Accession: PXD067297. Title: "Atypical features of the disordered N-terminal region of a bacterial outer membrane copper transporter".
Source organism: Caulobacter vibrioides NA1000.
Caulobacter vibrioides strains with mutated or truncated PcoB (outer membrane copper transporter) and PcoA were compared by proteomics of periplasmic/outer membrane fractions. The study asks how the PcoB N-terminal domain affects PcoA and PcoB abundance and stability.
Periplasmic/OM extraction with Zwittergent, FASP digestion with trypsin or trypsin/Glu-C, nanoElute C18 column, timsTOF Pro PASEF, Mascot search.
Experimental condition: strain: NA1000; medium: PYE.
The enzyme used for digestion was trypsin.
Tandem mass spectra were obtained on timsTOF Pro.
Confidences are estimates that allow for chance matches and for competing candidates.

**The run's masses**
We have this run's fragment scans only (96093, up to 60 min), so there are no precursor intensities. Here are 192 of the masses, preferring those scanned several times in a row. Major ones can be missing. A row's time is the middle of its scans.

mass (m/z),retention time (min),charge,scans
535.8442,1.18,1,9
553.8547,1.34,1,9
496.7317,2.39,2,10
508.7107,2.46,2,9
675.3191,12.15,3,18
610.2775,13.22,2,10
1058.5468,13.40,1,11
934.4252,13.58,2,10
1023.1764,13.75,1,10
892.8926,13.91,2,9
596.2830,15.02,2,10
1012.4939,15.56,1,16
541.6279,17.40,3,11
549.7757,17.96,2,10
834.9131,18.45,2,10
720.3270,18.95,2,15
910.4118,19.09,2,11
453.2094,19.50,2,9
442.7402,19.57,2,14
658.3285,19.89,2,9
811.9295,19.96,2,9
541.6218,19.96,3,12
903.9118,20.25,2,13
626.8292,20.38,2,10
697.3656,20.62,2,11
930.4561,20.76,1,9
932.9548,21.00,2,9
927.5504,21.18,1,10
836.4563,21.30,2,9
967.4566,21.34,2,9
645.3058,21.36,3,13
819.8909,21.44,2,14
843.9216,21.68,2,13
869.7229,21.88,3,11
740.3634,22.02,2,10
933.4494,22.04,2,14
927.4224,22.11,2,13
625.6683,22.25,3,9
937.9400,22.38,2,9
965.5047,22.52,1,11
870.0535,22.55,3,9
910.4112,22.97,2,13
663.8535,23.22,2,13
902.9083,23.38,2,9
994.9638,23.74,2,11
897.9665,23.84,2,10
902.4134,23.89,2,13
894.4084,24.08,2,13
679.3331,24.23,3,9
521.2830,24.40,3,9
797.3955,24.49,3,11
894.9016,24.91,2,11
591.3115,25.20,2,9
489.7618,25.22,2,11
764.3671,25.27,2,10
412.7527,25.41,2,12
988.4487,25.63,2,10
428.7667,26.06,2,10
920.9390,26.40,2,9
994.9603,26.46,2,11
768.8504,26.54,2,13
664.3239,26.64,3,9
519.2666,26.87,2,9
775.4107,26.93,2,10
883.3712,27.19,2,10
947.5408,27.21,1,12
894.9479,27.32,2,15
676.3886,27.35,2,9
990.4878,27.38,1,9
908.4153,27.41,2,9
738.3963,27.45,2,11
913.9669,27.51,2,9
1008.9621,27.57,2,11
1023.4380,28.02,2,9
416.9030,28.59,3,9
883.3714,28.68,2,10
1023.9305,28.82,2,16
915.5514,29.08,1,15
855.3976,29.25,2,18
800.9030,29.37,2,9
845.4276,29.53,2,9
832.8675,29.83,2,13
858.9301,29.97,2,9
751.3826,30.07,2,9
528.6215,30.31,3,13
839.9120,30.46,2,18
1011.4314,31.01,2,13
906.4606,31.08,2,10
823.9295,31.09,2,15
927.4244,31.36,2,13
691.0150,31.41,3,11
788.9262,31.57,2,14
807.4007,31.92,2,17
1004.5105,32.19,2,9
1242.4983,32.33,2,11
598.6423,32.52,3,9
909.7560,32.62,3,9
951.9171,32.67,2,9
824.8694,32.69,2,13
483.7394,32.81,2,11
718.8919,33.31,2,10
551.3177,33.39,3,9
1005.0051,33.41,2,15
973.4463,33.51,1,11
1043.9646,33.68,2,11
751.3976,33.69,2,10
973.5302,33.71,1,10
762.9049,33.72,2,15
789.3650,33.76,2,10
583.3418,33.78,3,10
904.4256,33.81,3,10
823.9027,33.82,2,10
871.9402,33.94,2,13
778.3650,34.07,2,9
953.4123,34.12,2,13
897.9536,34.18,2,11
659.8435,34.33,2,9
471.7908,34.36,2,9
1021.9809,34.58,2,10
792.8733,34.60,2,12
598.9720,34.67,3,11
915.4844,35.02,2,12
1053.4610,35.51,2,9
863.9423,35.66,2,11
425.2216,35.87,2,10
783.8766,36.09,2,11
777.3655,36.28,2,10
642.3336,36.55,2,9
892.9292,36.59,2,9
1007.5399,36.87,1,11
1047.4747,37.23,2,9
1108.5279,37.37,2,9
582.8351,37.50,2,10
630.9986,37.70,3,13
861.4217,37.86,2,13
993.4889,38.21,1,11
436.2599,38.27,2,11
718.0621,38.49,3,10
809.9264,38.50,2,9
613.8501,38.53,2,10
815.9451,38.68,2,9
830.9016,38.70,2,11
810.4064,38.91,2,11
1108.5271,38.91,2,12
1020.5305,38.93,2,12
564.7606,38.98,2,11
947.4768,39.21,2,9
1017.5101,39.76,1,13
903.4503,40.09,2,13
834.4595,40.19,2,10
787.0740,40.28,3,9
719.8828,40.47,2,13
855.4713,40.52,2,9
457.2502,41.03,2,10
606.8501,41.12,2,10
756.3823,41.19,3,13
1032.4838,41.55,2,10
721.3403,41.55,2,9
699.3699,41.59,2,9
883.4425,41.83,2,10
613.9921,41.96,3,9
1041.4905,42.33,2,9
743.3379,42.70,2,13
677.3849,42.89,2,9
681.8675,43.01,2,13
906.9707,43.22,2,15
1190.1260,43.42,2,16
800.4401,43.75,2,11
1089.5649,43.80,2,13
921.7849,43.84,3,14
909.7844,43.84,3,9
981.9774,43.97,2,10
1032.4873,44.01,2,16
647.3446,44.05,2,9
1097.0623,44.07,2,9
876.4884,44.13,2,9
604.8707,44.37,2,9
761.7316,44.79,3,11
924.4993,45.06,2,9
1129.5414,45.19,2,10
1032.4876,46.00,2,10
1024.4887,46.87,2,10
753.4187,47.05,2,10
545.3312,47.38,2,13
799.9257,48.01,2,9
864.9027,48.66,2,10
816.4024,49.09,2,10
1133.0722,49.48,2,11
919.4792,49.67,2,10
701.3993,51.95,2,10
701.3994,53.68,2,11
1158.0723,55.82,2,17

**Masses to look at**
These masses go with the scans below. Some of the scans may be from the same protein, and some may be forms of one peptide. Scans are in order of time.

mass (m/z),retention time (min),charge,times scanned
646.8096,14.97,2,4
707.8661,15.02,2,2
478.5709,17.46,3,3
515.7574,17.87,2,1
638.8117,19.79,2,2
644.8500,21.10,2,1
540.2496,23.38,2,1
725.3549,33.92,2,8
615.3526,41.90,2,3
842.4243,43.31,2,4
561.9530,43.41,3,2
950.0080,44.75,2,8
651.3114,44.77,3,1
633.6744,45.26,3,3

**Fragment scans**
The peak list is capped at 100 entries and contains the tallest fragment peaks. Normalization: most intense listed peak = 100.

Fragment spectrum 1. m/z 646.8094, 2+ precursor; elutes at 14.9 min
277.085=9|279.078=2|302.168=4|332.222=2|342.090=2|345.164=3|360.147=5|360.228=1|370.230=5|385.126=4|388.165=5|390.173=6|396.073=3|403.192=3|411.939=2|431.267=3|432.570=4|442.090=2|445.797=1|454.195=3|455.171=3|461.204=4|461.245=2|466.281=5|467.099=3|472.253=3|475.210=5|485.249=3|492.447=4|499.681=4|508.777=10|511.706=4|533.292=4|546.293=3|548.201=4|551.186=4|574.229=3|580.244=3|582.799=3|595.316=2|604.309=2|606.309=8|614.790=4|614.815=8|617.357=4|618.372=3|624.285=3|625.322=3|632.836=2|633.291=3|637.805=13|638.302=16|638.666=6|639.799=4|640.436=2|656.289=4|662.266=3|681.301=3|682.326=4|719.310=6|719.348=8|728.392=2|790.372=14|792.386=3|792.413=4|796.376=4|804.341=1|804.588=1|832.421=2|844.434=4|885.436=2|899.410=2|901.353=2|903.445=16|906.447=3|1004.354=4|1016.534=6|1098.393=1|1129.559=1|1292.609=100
Potential peptides:
* EM[+15.9949]ILADDEKGR | 98%
Matched peaks: b2 277.085, y3 360.228, b3 390.173, y4-17 472.253, b4-18 485.249, y9^2+ 508.777, y5 604.309, parent-64^2+ 614.815, b6-64 625.322, parent-18^2+ 637.805, parent-17^2+ 638.302, y7 790.372, b7 804.341, y8-18 885.436, y8 903.445, y9 1016.534, parent 1292.609

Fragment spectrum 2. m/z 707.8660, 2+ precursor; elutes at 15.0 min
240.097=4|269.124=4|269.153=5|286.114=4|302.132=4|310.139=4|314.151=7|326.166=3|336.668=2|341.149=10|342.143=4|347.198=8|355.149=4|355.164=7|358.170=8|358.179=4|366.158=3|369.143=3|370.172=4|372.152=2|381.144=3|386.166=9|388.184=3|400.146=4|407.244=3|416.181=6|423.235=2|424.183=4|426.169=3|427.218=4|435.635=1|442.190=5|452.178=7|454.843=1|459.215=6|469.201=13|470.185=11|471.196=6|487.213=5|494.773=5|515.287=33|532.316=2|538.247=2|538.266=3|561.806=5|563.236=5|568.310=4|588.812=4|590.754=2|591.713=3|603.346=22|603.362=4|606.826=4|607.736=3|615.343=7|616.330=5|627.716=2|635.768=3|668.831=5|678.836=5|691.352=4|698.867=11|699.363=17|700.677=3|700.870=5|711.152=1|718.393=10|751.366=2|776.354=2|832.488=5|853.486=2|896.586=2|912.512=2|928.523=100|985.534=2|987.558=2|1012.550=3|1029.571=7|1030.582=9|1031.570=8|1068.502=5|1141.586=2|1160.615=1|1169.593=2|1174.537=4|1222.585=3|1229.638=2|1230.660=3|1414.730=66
Potential peptides:
* ANAETPLDAK[+57.0215]TAR | 90%
Matched peaks: b3-17 240.097, int(AET) 302.132, y3 347.198, a4 358.170, b4-17 369.143, b4 386.166, int(TPLD) 427.218, b5-18 469.201, b5-17 470.185, b5 487.213, y9^2+ 515.287, y4 532.316, y5 603.362, y11-17^2+ 606.826, parent-18^2+ 698.867, parent-17^2+ 699.363, y6 718.393, y8 928.523, y9-17 1012.550, y9 1029.571, y9 M+1 1030.582, y10-17 1141.586, b11 1169.593, b12-18 1222.585, y11 1229.638, parent 1414.730

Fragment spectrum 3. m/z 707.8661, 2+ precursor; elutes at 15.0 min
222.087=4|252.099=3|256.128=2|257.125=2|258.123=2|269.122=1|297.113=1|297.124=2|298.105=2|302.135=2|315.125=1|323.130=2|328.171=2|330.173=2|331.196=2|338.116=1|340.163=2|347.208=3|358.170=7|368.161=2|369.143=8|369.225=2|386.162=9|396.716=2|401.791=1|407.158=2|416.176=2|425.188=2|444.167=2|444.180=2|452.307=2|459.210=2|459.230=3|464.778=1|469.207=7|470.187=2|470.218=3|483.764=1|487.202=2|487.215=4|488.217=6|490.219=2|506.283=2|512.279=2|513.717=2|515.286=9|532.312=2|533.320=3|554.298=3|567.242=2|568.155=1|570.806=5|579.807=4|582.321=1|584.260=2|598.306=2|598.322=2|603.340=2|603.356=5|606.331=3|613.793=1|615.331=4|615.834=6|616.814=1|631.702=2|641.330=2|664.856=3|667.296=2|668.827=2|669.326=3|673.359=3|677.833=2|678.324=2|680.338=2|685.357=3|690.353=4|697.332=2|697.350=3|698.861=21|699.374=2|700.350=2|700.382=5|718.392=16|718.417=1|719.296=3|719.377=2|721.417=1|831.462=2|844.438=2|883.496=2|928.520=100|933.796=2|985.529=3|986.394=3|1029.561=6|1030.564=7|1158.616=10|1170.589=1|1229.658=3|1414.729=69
The same precursor as scan 2 and at about the same time. Recurring here: scan 2's b5, y4, y5, y6, y8, y9, y9^2+ and y11.
Potential peptides:
* ANAETPLDAK[+57.0215]TAR | 90%
Matched peaks: b3 257.125, int(AET) 302.135, y3-17 330.173, y3 347.208, a4 358.170, b4-18 368.161, b4-17 369.143, b4 386.162, int(NAET) 416.176, b5-18 469.207, b5-17 470.187, b5 487.215, y9-18^2+ 506.283, y9^2+ 515.286, y4 532.312, b6-17 567.242, y10-18^2+ 570.806, y10^2+ 579.807, int(PLDAK[+57.0215]) 582.321, b6 584.260, y5 603.356, y11-18^2+ 606.331, y11^2+ 615.331, b7-17 680.338, b7 697.350, parent-18^2+ 698.861, y6-18 700.382, y6 718.392, y7 831.462, y8 928.520, y9 1029.561, y9 M+1 1030.564, y10 1158.616, y11 1229.658, parent 1414.729

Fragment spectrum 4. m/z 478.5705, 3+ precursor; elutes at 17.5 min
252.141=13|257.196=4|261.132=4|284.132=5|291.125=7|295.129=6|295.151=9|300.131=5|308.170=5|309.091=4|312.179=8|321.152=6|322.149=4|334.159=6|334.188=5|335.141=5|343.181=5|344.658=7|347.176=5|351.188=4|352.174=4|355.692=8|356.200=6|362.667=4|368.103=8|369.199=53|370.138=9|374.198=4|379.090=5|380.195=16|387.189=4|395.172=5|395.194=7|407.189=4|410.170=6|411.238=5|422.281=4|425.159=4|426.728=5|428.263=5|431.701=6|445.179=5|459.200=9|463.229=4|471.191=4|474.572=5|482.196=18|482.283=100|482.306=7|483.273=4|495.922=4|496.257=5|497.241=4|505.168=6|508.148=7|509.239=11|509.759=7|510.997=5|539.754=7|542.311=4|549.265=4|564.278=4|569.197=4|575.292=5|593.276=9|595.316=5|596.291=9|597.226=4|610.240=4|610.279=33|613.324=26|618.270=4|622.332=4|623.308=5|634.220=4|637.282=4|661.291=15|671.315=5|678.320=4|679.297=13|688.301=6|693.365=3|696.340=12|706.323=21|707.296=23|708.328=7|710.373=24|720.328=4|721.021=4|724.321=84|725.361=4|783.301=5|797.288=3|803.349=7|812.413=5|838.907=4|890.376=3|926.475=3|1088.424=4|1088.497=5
Potential peptides:
* ELHETNPMLGHR | 99%
Matched peaks: y2-17 295.151, int(LGH) 308.170, y2 312.179, y6-17^2+ 347.176, y3-18 351.188, y3-17 352.174, y6^2+ 355.692, b6^2+ 362.667, y3 369.199, b3 380.195, y8^2+ 463.229, int(HETN) 482.196, y4 482.283, b4 509.239, y10^2+ 596.291, b5 610.279, y5 613.324, b6-18 706.323, b6-17 707.296, y6 710.373, b6 724.321

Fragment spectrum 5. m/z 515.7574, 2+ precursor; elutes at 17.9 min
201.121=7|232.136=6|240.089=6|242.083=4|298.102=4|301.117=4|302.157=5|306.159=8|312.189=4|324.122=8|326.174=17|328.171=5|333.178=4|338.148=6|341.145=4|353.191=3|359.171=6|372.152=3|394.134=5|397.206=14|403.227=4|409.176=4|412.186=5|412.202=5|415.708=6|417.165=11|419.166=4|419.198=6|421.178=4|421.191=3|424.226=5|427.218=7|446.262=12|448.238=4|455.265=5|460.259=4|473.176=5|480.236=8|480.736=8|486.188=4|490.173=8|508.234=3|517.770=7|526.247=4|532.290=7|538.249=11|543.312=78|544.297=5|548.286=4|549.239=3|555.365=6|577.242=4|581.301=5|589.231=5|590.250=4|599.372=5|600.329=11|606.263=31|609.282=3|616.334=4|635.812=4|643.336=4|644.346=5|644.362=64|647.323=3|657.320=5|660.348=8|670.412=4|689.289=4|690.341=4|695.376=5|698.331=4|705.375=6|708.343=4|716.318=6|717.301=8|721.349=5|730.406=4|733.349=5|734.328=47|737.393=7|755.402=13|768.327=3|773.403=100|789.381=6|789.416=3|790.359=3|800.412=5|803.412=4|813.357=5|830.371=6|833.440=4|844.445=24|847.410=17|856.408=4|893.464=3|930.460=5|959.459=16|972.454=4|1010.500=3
Potential peptides:
* AN[+0.9840]AETPLDAK | 99%
Matched peaks: y2-17 201.121, int(TPL) 312.189, y3 333.178, int(PLDA) 397.206, int(TPLD) 427.218, y4 446.262, y9^2+ 480.236, y9^2+ M+1 480.736, y5 543.312, y6 644.362, b7 698.331, y7-18 755.402, y7 773.403, b8 813.357, y8 844.445, y9 959.459

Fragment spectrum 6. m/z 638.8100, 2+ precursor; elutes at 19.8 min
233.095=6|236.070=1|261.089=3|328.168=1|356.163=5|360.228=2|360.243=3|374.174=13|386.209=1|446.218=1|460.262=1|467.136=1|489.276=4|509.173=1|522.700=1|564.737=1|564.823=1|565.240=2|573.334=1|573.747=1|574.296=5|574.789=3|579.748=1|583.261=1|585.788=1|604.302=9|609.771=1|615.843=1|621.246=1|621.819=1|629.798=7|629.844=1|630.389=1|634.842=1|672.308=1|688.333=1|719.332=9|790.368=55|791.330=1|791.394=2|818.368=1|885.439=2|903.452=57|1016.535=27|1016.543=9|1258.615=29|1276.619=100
Compared with scan 1, the neutral mass is about 16.00 Da lighter. Shared peaks include scan 1's y5, y7, y8 and y9. Shifted by that mass: scan 1's b2 to 261.089, b3 to 374.174.
Potential peptides:
* EMILADDEKGR | 99%
Matched peaks: a2 233.095, b2 261.089, b3-18 356.163, b3 374.174, y4 489.276, y10^2+ 574.296, y5 604.302, y6 719.332, y7 790.368, y8-18 885.439, y8 903.452, y9 1016.535, parent 1276.619

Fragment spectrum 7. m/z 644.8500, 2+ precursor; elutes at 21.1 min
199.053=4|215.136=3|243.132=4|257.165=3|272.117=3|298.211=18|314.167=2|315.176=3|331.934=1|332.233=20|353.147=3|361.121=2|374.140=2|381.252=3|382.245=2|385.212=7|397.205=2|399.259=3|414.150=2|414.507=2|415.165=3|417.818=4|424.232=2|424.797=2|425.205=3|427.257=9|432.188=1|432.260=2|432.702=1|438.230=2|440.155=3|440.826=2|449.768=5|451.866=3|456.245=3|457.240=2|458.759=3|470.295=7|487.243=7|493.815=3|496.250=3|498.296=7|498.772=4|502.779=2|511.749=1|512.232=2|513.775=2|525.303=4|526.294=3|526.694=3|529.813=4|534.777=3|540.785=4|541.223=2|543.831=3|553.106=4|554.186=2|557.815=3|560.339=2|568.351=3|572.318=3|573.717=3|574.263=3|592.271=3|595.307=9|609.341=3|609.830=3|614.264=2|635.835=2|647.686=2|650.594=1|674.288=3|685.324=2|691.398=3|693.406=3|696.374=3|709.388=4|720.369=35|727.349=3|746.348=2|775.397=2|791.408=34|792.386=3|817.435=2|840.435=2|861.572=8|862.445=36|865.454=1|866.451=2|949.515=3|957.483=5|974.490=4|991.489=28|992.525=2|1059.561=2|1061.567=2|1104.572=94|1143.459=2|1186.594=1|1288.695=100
Potential peptides:
* AILEAAC[+57.0215]EVK[+57.0215]K | 70%
Matched peaks: b3 298.211, y2 332.233, a4 399.259, b4 427.257, a5 470.295, y8-18^2+ 487.243, y8^2+ 496.250, b5 498.296, y4 560.339, int(C[+57.0215]EVK[+57.0215]) 574.263, y10^2+ 609.341, parent-18^2+ 635.835, y5 720.369, y6 791.408, y7 862.445, b9 957.483, y8 991.489, y9 1104.572, parent 1288.695

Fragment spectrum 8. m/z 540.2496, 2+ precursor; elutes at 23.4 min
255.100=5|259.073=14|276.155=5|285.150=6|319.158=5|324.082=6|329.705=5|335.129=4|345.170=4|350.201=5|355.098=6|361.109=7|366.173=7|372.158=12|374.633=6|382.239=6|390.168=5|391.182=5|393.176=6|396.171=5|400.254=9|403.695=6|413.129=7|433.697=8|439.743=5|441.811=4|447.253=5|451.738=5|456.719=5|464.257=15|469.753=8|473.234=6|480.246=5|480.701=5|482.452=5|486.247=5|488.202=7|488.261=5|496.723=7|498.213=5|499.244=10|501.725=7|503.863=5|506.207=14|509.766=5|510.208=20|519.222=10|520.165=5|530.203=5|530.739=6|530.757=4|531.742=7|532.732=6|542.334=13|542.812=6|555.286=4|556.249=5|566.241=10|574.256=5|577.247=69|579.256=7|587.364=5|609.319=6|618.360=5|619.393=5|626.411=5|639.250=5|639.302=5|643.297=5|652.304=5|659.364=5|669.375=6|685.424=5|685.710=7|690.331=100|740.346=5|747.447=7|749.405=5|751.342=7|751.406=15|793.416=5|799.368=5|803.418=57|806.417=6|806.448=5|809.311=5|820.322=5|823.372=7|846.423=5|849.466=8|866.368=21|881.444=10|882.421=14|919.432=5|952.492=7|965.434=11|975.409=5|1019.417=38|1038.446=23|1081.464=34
Compared with scan 1, the neutral mass is about 213.12 Da lighter. Shared peaks include scan 1's b3. Shifted by that mass: that scan's y5 to 391.182 (y3 here), y7 to 577.247 (y5 here), y8 to 690.331 (y6 here), y9 to 803.418 (y7 here).
Potential peptides:
* EM[+15.9949]ILADDEK | 99%
Matched peaks: b2-18 259.073, y2 276.155, b3-18 372.158, b3 390.168, y3 391.182, y4-18 488.202, y4 506.207, parent-17^2+ 531.742, y5 577.247, y6 690.331, b7-64 740.346, y7 803.418

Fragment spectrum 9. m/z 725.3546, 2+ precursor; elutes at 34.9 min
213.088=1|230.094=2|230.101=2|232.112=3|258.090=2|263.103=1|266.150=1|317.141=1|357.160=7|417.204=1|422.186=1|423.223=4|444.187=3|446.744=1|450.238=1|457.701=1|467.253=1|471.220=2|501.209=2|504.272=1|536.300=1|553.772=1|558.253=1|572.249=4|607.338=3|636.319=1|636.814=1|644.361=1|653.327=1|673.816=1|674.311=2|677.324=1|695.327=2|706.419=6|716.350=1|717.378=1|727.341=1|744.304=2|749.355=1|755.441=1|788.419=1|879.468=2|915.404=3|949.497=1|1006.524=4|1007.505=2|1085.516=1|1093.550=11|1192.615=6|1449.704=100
Potential peptides:
* PC[+57.0215]VSGAGDVAIFEK | 99%
Matched peaks: a2 230.094, b2 258.090, b3 357.160, y3 423.223, b4 444.187, b5 501.209, y4 536.300, b6 572.249, y5 607.338, y6 706.419, parent-18^2+ 716.350, b8 744.304, y9 949.497, y10 1006.524, y11 1093.550, y12 1192.615, parent 1449.704

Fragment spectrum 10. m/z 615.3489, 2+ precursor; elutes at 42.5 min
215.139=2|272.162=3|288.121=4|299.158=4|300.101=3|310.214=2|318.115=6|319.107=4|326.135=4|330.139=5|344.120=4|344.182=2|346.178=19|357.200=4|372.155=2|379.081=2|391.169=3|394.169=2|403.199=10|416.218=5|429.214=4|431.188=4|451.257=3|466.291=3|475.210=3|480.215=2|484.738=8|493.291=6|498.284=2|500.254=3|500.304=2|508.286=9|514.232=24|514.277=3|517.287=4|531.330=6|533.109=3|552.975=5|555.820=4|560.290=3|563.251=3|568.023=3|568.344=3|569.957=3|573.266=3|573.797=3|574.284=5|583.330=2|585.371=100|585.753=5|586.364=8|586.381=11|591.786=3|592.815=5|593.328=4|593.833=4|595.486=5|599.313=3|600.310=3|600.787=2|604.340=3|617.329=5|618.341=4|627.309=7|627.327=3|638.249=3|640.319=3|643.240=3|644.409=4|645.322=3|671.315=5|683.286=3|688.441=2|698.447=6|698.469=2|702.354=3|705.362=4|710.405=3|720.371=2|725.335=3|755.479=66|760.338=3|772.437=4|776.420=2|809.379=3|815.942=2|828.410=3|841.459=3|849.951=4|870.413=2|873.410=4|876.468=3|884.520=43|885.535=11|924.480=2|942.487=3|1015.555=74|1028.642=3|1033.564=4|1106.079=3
Potential peptides:
* TIMEGLPVTIR | 99%
Matched peaks: b2 215.139, int(LPV) 310.214, b3 346.178, y9^2+ 508.286, b5-18 514.232, y10-18^2+ 555.820, y5-17 568.344, y5 585.371, a6 617.329, b6-18 627.309, b6 645.322, y6 698.447, y7 755.479, b8 841.459, y8 884.520, b9-18 924.480, b9 942.487, y9 1015.555

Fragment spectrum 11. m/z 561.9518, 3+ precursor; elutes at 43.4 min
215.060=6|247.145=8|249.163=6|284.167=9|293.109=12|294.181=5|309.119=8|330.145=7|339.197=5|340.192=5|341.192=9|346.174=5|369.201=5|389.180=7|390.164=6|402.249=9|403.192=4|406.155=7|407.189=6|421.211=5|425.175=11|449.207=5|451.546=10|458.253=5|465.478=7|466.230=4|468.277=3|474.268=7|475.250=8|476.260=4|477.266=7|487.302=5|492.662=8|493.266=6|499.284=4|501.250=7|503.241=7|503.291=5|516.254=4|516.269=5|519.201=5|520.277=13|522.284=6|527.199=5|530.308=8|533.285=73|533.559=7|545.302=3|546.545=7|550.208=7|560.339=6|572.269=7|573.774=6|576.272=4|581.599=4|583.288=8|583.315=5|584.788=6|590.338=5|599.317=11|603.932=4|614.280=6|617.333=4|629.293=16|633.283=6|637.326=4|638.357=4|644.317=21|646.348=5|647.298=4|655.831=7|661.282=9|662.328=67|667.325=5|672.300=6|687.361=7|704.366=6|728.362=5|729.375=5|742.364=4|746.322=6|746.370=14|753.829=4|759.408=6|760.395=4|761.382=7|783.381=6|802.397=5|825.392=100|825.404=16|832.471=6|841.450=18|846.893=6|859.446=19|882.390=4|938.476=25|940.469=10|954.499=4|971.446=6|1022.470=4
Potential peptides:
* LGVSYPEIYEMQVR | 99%
Matched peaks: int(YPE) 390.164, y3 402.249, int(GVSY) 407.189, y4-17 516.254, b5 520.277, y4 533.285, b6-18 599.317, b6 617.333, y5-18 644.317, y5 662.328, b7-18 728.362, b7 746.370, y6 825.392, b8-18 841.450, b8 859.446, y7 938.476

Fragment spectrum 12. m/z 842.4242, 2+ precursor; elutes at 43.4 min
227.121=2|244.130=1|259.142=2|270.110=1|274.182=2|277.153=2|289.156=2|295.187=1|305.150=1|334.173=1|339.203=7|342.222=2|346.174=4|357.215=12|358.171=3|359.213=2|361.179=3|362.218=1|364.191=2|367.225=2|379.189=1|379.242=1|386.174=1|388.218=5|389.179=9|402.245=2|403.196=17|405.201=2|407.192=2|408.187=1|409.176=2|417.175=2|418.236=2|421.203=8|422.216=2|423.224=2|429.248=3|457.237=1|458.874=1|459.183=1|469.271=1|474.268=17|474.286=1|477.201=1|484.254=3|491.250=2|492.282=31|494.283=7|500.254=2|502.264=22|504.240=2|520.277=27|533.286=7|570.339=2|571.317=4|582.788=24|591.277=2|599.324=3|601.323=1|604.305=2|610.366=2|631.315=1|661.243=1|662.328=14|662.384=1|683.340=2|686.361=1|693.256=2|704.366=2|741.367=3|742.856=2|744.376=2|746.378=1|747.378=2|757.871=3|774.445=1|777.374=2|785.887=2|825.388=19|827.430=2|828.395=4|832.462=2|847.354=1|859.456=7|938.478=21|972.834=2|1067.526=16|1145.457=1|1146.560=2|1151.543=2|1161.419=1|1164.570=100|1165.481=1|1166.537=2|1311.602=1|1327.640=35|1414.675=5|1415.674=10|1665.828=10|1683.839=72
Same neutral mass as scan 11, in a different charge state and at about the same time. Shared peaks include that scan's b5, b7, b8, y3, y4, y5, y6 and y7.
Potential peptides:
* LGVSYPEIYEMQVR | 99%
Matched peaks: int(GVS) 244.130, y2 274.182, int(IY) 277.153, b4-18 339.203, b4 357.215, y3 402.245, int(GVSY) 407.192, int(SYPE) 477.201, a5 492.282, b5-18 502.264, b5 520.277, y4 533.286, y9^2+ 582.788, b6-18 599.324, y5 662.328, b7 746.378, y13-17^2+ 777.374, y13^2+ 785.887, y6 825.388, b8 859.456, y7 938.478, y8 1067.526, y9-18 1146.560, b10 1151.543, y9 1164.570, y10 1327.640, y11 1414.675, parent 1683.839

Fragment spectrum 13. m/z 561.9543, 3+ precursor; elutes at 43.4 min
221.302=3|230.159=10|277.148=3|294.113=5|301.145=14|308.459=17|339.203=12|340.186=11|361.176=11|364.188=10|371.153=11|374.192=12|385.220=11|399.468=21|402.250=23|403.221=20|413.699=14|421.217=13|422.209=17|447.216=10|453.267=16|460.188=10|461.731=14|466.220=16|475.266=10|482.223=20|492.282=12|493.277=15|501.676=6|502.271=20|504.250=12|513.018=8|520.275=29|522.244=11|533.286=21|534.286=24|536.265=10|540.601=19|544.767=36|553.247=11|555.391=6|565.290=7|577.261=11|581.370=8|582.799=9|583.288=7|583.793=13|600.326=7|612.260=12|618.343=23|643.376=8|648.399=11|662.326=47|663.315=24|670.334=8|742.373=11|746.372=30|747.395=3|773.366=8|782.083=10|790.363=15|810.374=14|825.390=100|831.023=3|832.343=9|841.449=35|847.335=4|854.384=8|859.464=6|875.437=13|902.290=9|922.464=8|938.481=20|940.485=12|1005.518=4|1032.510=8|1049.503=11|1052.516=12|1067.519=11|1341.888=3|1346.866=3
The same neutral mass as scan 12, at another charge and at about the same time. The peaks in common include scan 12's b8, y3, y4, y5, y6, y7, y8 and y9^2+.
Potential peptides:
* LGVSYPEIYEMQVR | 99%
Matched peaks: b4-18 339.203, int(PEI) 340.186, y3-17 385.220, y3 402.250, a5 492.282, b5-18 502.271, b5 520.275, y4 533.286, y9^2+ 582.799, y5 662.326, b7 746.372, y6 825.390, b8-18 841.449, b8 859.464, y7 938.481, y8-18 1049.503, y8 1067.519

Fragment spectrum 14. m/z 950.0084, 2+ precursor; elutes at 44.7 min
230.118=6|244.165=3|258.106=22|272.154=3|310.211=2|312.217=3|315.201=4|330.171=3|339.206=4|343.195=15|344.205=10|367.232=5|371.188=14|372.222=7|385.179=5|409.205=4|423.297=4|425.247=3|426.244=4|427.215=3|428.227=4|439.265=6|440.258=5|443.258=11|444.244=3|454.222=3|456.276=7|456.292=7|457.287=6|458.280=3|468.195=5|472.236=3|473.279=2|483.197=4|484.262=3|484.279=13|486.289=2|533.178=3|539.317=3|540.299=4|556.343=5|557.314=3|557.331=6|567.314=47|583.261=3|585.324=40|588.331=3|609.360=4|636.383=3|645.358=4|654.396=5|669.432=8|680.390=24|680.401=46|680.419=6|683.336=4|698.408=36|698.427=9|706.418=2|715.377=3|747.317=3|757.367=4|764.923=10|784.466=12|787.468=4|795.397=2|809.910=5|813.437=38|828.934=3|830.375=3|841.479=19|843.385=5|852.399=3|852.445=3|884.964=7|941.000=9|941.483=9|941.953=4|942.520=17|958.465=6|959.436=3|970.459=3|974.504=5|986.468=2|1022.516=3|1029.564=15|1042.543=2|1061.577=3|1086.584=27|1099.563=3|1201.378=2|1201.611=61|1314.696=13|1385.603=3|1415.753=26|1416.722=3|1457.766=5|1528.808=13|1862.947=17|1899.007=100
Potential peptides:
* AGEIITIDGSTGDILAGAPK | 99%
Matched peaks: y2 244.165, b3 258.106, y3 315.201, b4 371.188, y4 372.222, y5 443.258, b5 484.279, y6-17 539.317, y6 556.343, a6 557.331, b6-18 567.314, b6 585.324, y7 669.432, b7-18 680.401, b7 698.408, y16^2+ 764.923, y8 784.466, b8 813.437, y9 841.479, b9-18 852.445, parent-18^2+ 941.000, parent-17^2+ 941.483, y10 942.520, y11 1029.564, y12 1086.584, y13 1201.611, y14 1314.696, y15 1415.753, y16 1528.808, parent 1899.007

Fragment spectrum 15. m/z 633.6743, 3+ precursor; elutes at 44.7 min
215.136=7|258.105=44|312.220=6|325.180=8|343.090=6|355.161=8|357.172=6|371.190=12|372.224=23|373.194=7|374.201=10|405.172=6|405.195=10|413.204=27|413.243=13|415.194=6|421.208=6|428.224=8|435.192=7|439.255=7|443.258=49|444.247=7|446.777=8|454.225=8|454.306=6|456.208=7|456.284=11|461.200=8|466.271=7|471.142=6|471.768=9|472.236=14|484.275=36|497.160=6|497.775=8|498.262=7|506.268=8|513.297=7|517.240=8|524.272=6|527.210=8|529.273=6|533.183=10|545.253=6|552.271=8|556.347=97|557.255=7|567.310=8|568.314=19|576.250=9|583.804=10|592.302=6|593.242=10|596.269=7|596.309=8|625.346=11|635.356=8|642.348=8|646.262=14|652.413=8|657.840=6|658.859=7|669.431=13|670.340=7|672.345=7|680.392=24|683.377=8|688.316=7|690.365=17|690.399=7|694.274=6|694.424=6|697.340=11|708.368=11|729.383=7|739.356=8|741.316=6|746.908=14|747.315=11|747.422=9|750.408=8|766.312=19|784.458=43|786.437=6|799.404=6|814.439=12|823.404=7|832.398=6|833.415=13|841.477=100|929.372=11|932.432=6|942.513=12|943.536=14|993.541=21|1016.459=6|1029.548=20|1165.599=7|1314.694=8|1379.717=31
The same neutral mass as scan 14, in a different charge state and at about the same time. Recurring here: that scan's y5, y6, y7, y8, y9, y10, y11 and y14.
Potential peptides:
* AGEIITIDGSTGDILAGAPK | 99%
Matched peaks: int(IT) 215.136, b3 258.105, b4 371.190, y4 372.224, y5 443.258, b5-18 466.271, y10^2+ 471.768, b5 484.275, y11-18^2+ 506.268, y6 556.347, b6-18 567.310, y13-18^2+ 592.302, y7-17 652.413, y14^2+ 657.840, y7 669.431, b7-18 680.392, y15^2+ 708.368, y8 784.458, y9 841.477, y10 942.513, y11 1029.548, y14 1314.694

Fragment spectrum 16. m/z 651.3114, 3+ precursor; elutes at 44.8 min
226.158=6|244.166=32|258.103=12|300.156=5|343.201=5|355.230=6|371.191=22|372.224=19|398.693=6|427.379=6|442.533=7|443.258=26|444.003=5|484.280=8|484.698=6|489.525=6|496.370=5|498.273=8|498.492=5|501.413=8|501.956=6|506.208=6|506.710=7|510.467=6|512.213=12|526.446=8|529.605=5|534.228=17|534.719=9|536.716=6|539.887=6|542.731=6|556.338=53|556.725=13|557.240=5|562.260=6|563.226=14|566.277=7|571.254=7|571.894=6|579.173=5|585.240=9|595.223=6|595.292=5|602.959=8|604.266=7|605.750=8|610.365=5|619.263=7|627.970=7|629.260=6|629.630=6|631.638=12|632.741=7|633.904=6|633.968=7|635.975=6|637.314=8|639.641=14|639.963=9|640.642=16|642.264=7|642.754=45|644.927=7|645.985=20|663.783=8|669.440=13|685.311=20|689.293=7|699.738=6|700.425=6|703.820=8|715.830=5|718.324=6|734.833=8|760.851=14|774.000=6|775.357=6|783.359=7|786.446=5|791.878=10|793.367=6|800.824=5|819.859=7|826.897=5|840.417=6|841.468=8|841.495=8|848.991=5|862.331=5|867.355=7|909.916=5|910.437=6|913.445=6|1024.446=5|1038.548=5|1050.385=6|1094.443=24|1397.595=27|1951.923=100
Potential peptides:
* AGEIITIDGSTGDILAGAPK + an iron(III) ion in place of three protons (+52.911 Da) (site open) | 40%
Matched peaks: y2 244.166, b4 371.191, y4 372.224, y5 443.258, b5 484.280, y6 556.338, y7 669.440, y15^2+ 734.833, y9 841.468, parent 1951.923

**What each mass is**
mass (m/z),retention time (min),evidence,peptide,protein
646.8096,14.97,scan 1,EM[+15.9949]ILADDEKGR,"Pyruvate, phosphate dikinase (A0A0H3C7L8)"
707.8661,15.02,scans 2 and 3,ANAETPLDAK[+57.0215]TAR,"Pyruvate, phosphate dikinase (A0A0H3C7L8)"
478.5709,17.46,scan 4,ELHETNPMLGHR,"Pyruvate, phosphate dikinase (A0A0H3C7L8)"
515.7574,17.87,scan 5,AN[+0.9840]AETPLDAK,"Pyruvate, phosphate dikinase (A0A0H3C7L8)"
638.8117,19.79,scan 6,EMILADDEKGR,"Pyruvate, phosphate dikinase (A0A0H3C7L8)"
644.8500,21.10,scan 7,AILEAAC[+57.0215]EVK[+57.0215]K (uncertain),"Pyruvate, phosphate dikinase (A0A0H3C7L8), if the peptide is right"
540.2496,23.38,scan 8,EM[+15.9949]ILADDEK,"Pyruvate, phosphate dikinase (A0A0H3C7L8)"
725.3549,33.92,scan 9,PC[+57.0215]VSGAGDVAIFEK,"Pyruvate, phosphate dikinase (A0A0H3C7L8)"
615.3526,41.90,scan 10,TIMEGLPVTIR,"Pyruvate, phosphate dikinase (A0A0H3C7L8)"
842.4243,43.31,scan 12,LGVSYPEIYEMQVR,"Pyruvate, phosphate dikinase (A0A0H3C7L8)"
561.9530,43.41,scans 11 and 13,LGVSYPEIYEMQVR,"Pyruvate, phosphate dikinase (A0A0H3C7L8)"
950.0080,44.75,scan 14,AGEIITIDGSTGDILAGAPK,"Pyruvate, phosphate dikinase (A0A0H3C7L8)"
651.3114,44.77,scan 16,"AGEIITIDGSTGDILAGAPK and an iron(III) ion in place of three protons (+52.911 Da), position not fixed by the fragments (only a guess)","Pyruvate, phosphate dikinase (A0A0H3C7L8), if the peptide is right"
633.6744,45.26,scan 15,AGEIITIDGSTGDILAGAPK,"Pyruvate, phosphate dikinase (A0A0H3C7L8)"

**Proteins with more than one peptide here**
- Scans 1, 2, 3, 4, 5, 6, 8, 9, 10, 11, 12, 13, 14 and 15: 9 peptides of Pyruvate, phosphate dikinase (CCNA_01538, A0A0H3C7L8). These scans cover residues 486-499, 512-531, 558-570, 597-607, 627-637, 674-685 and 689-702 of its 896 residues. Scans 7 and 16 may belong here too.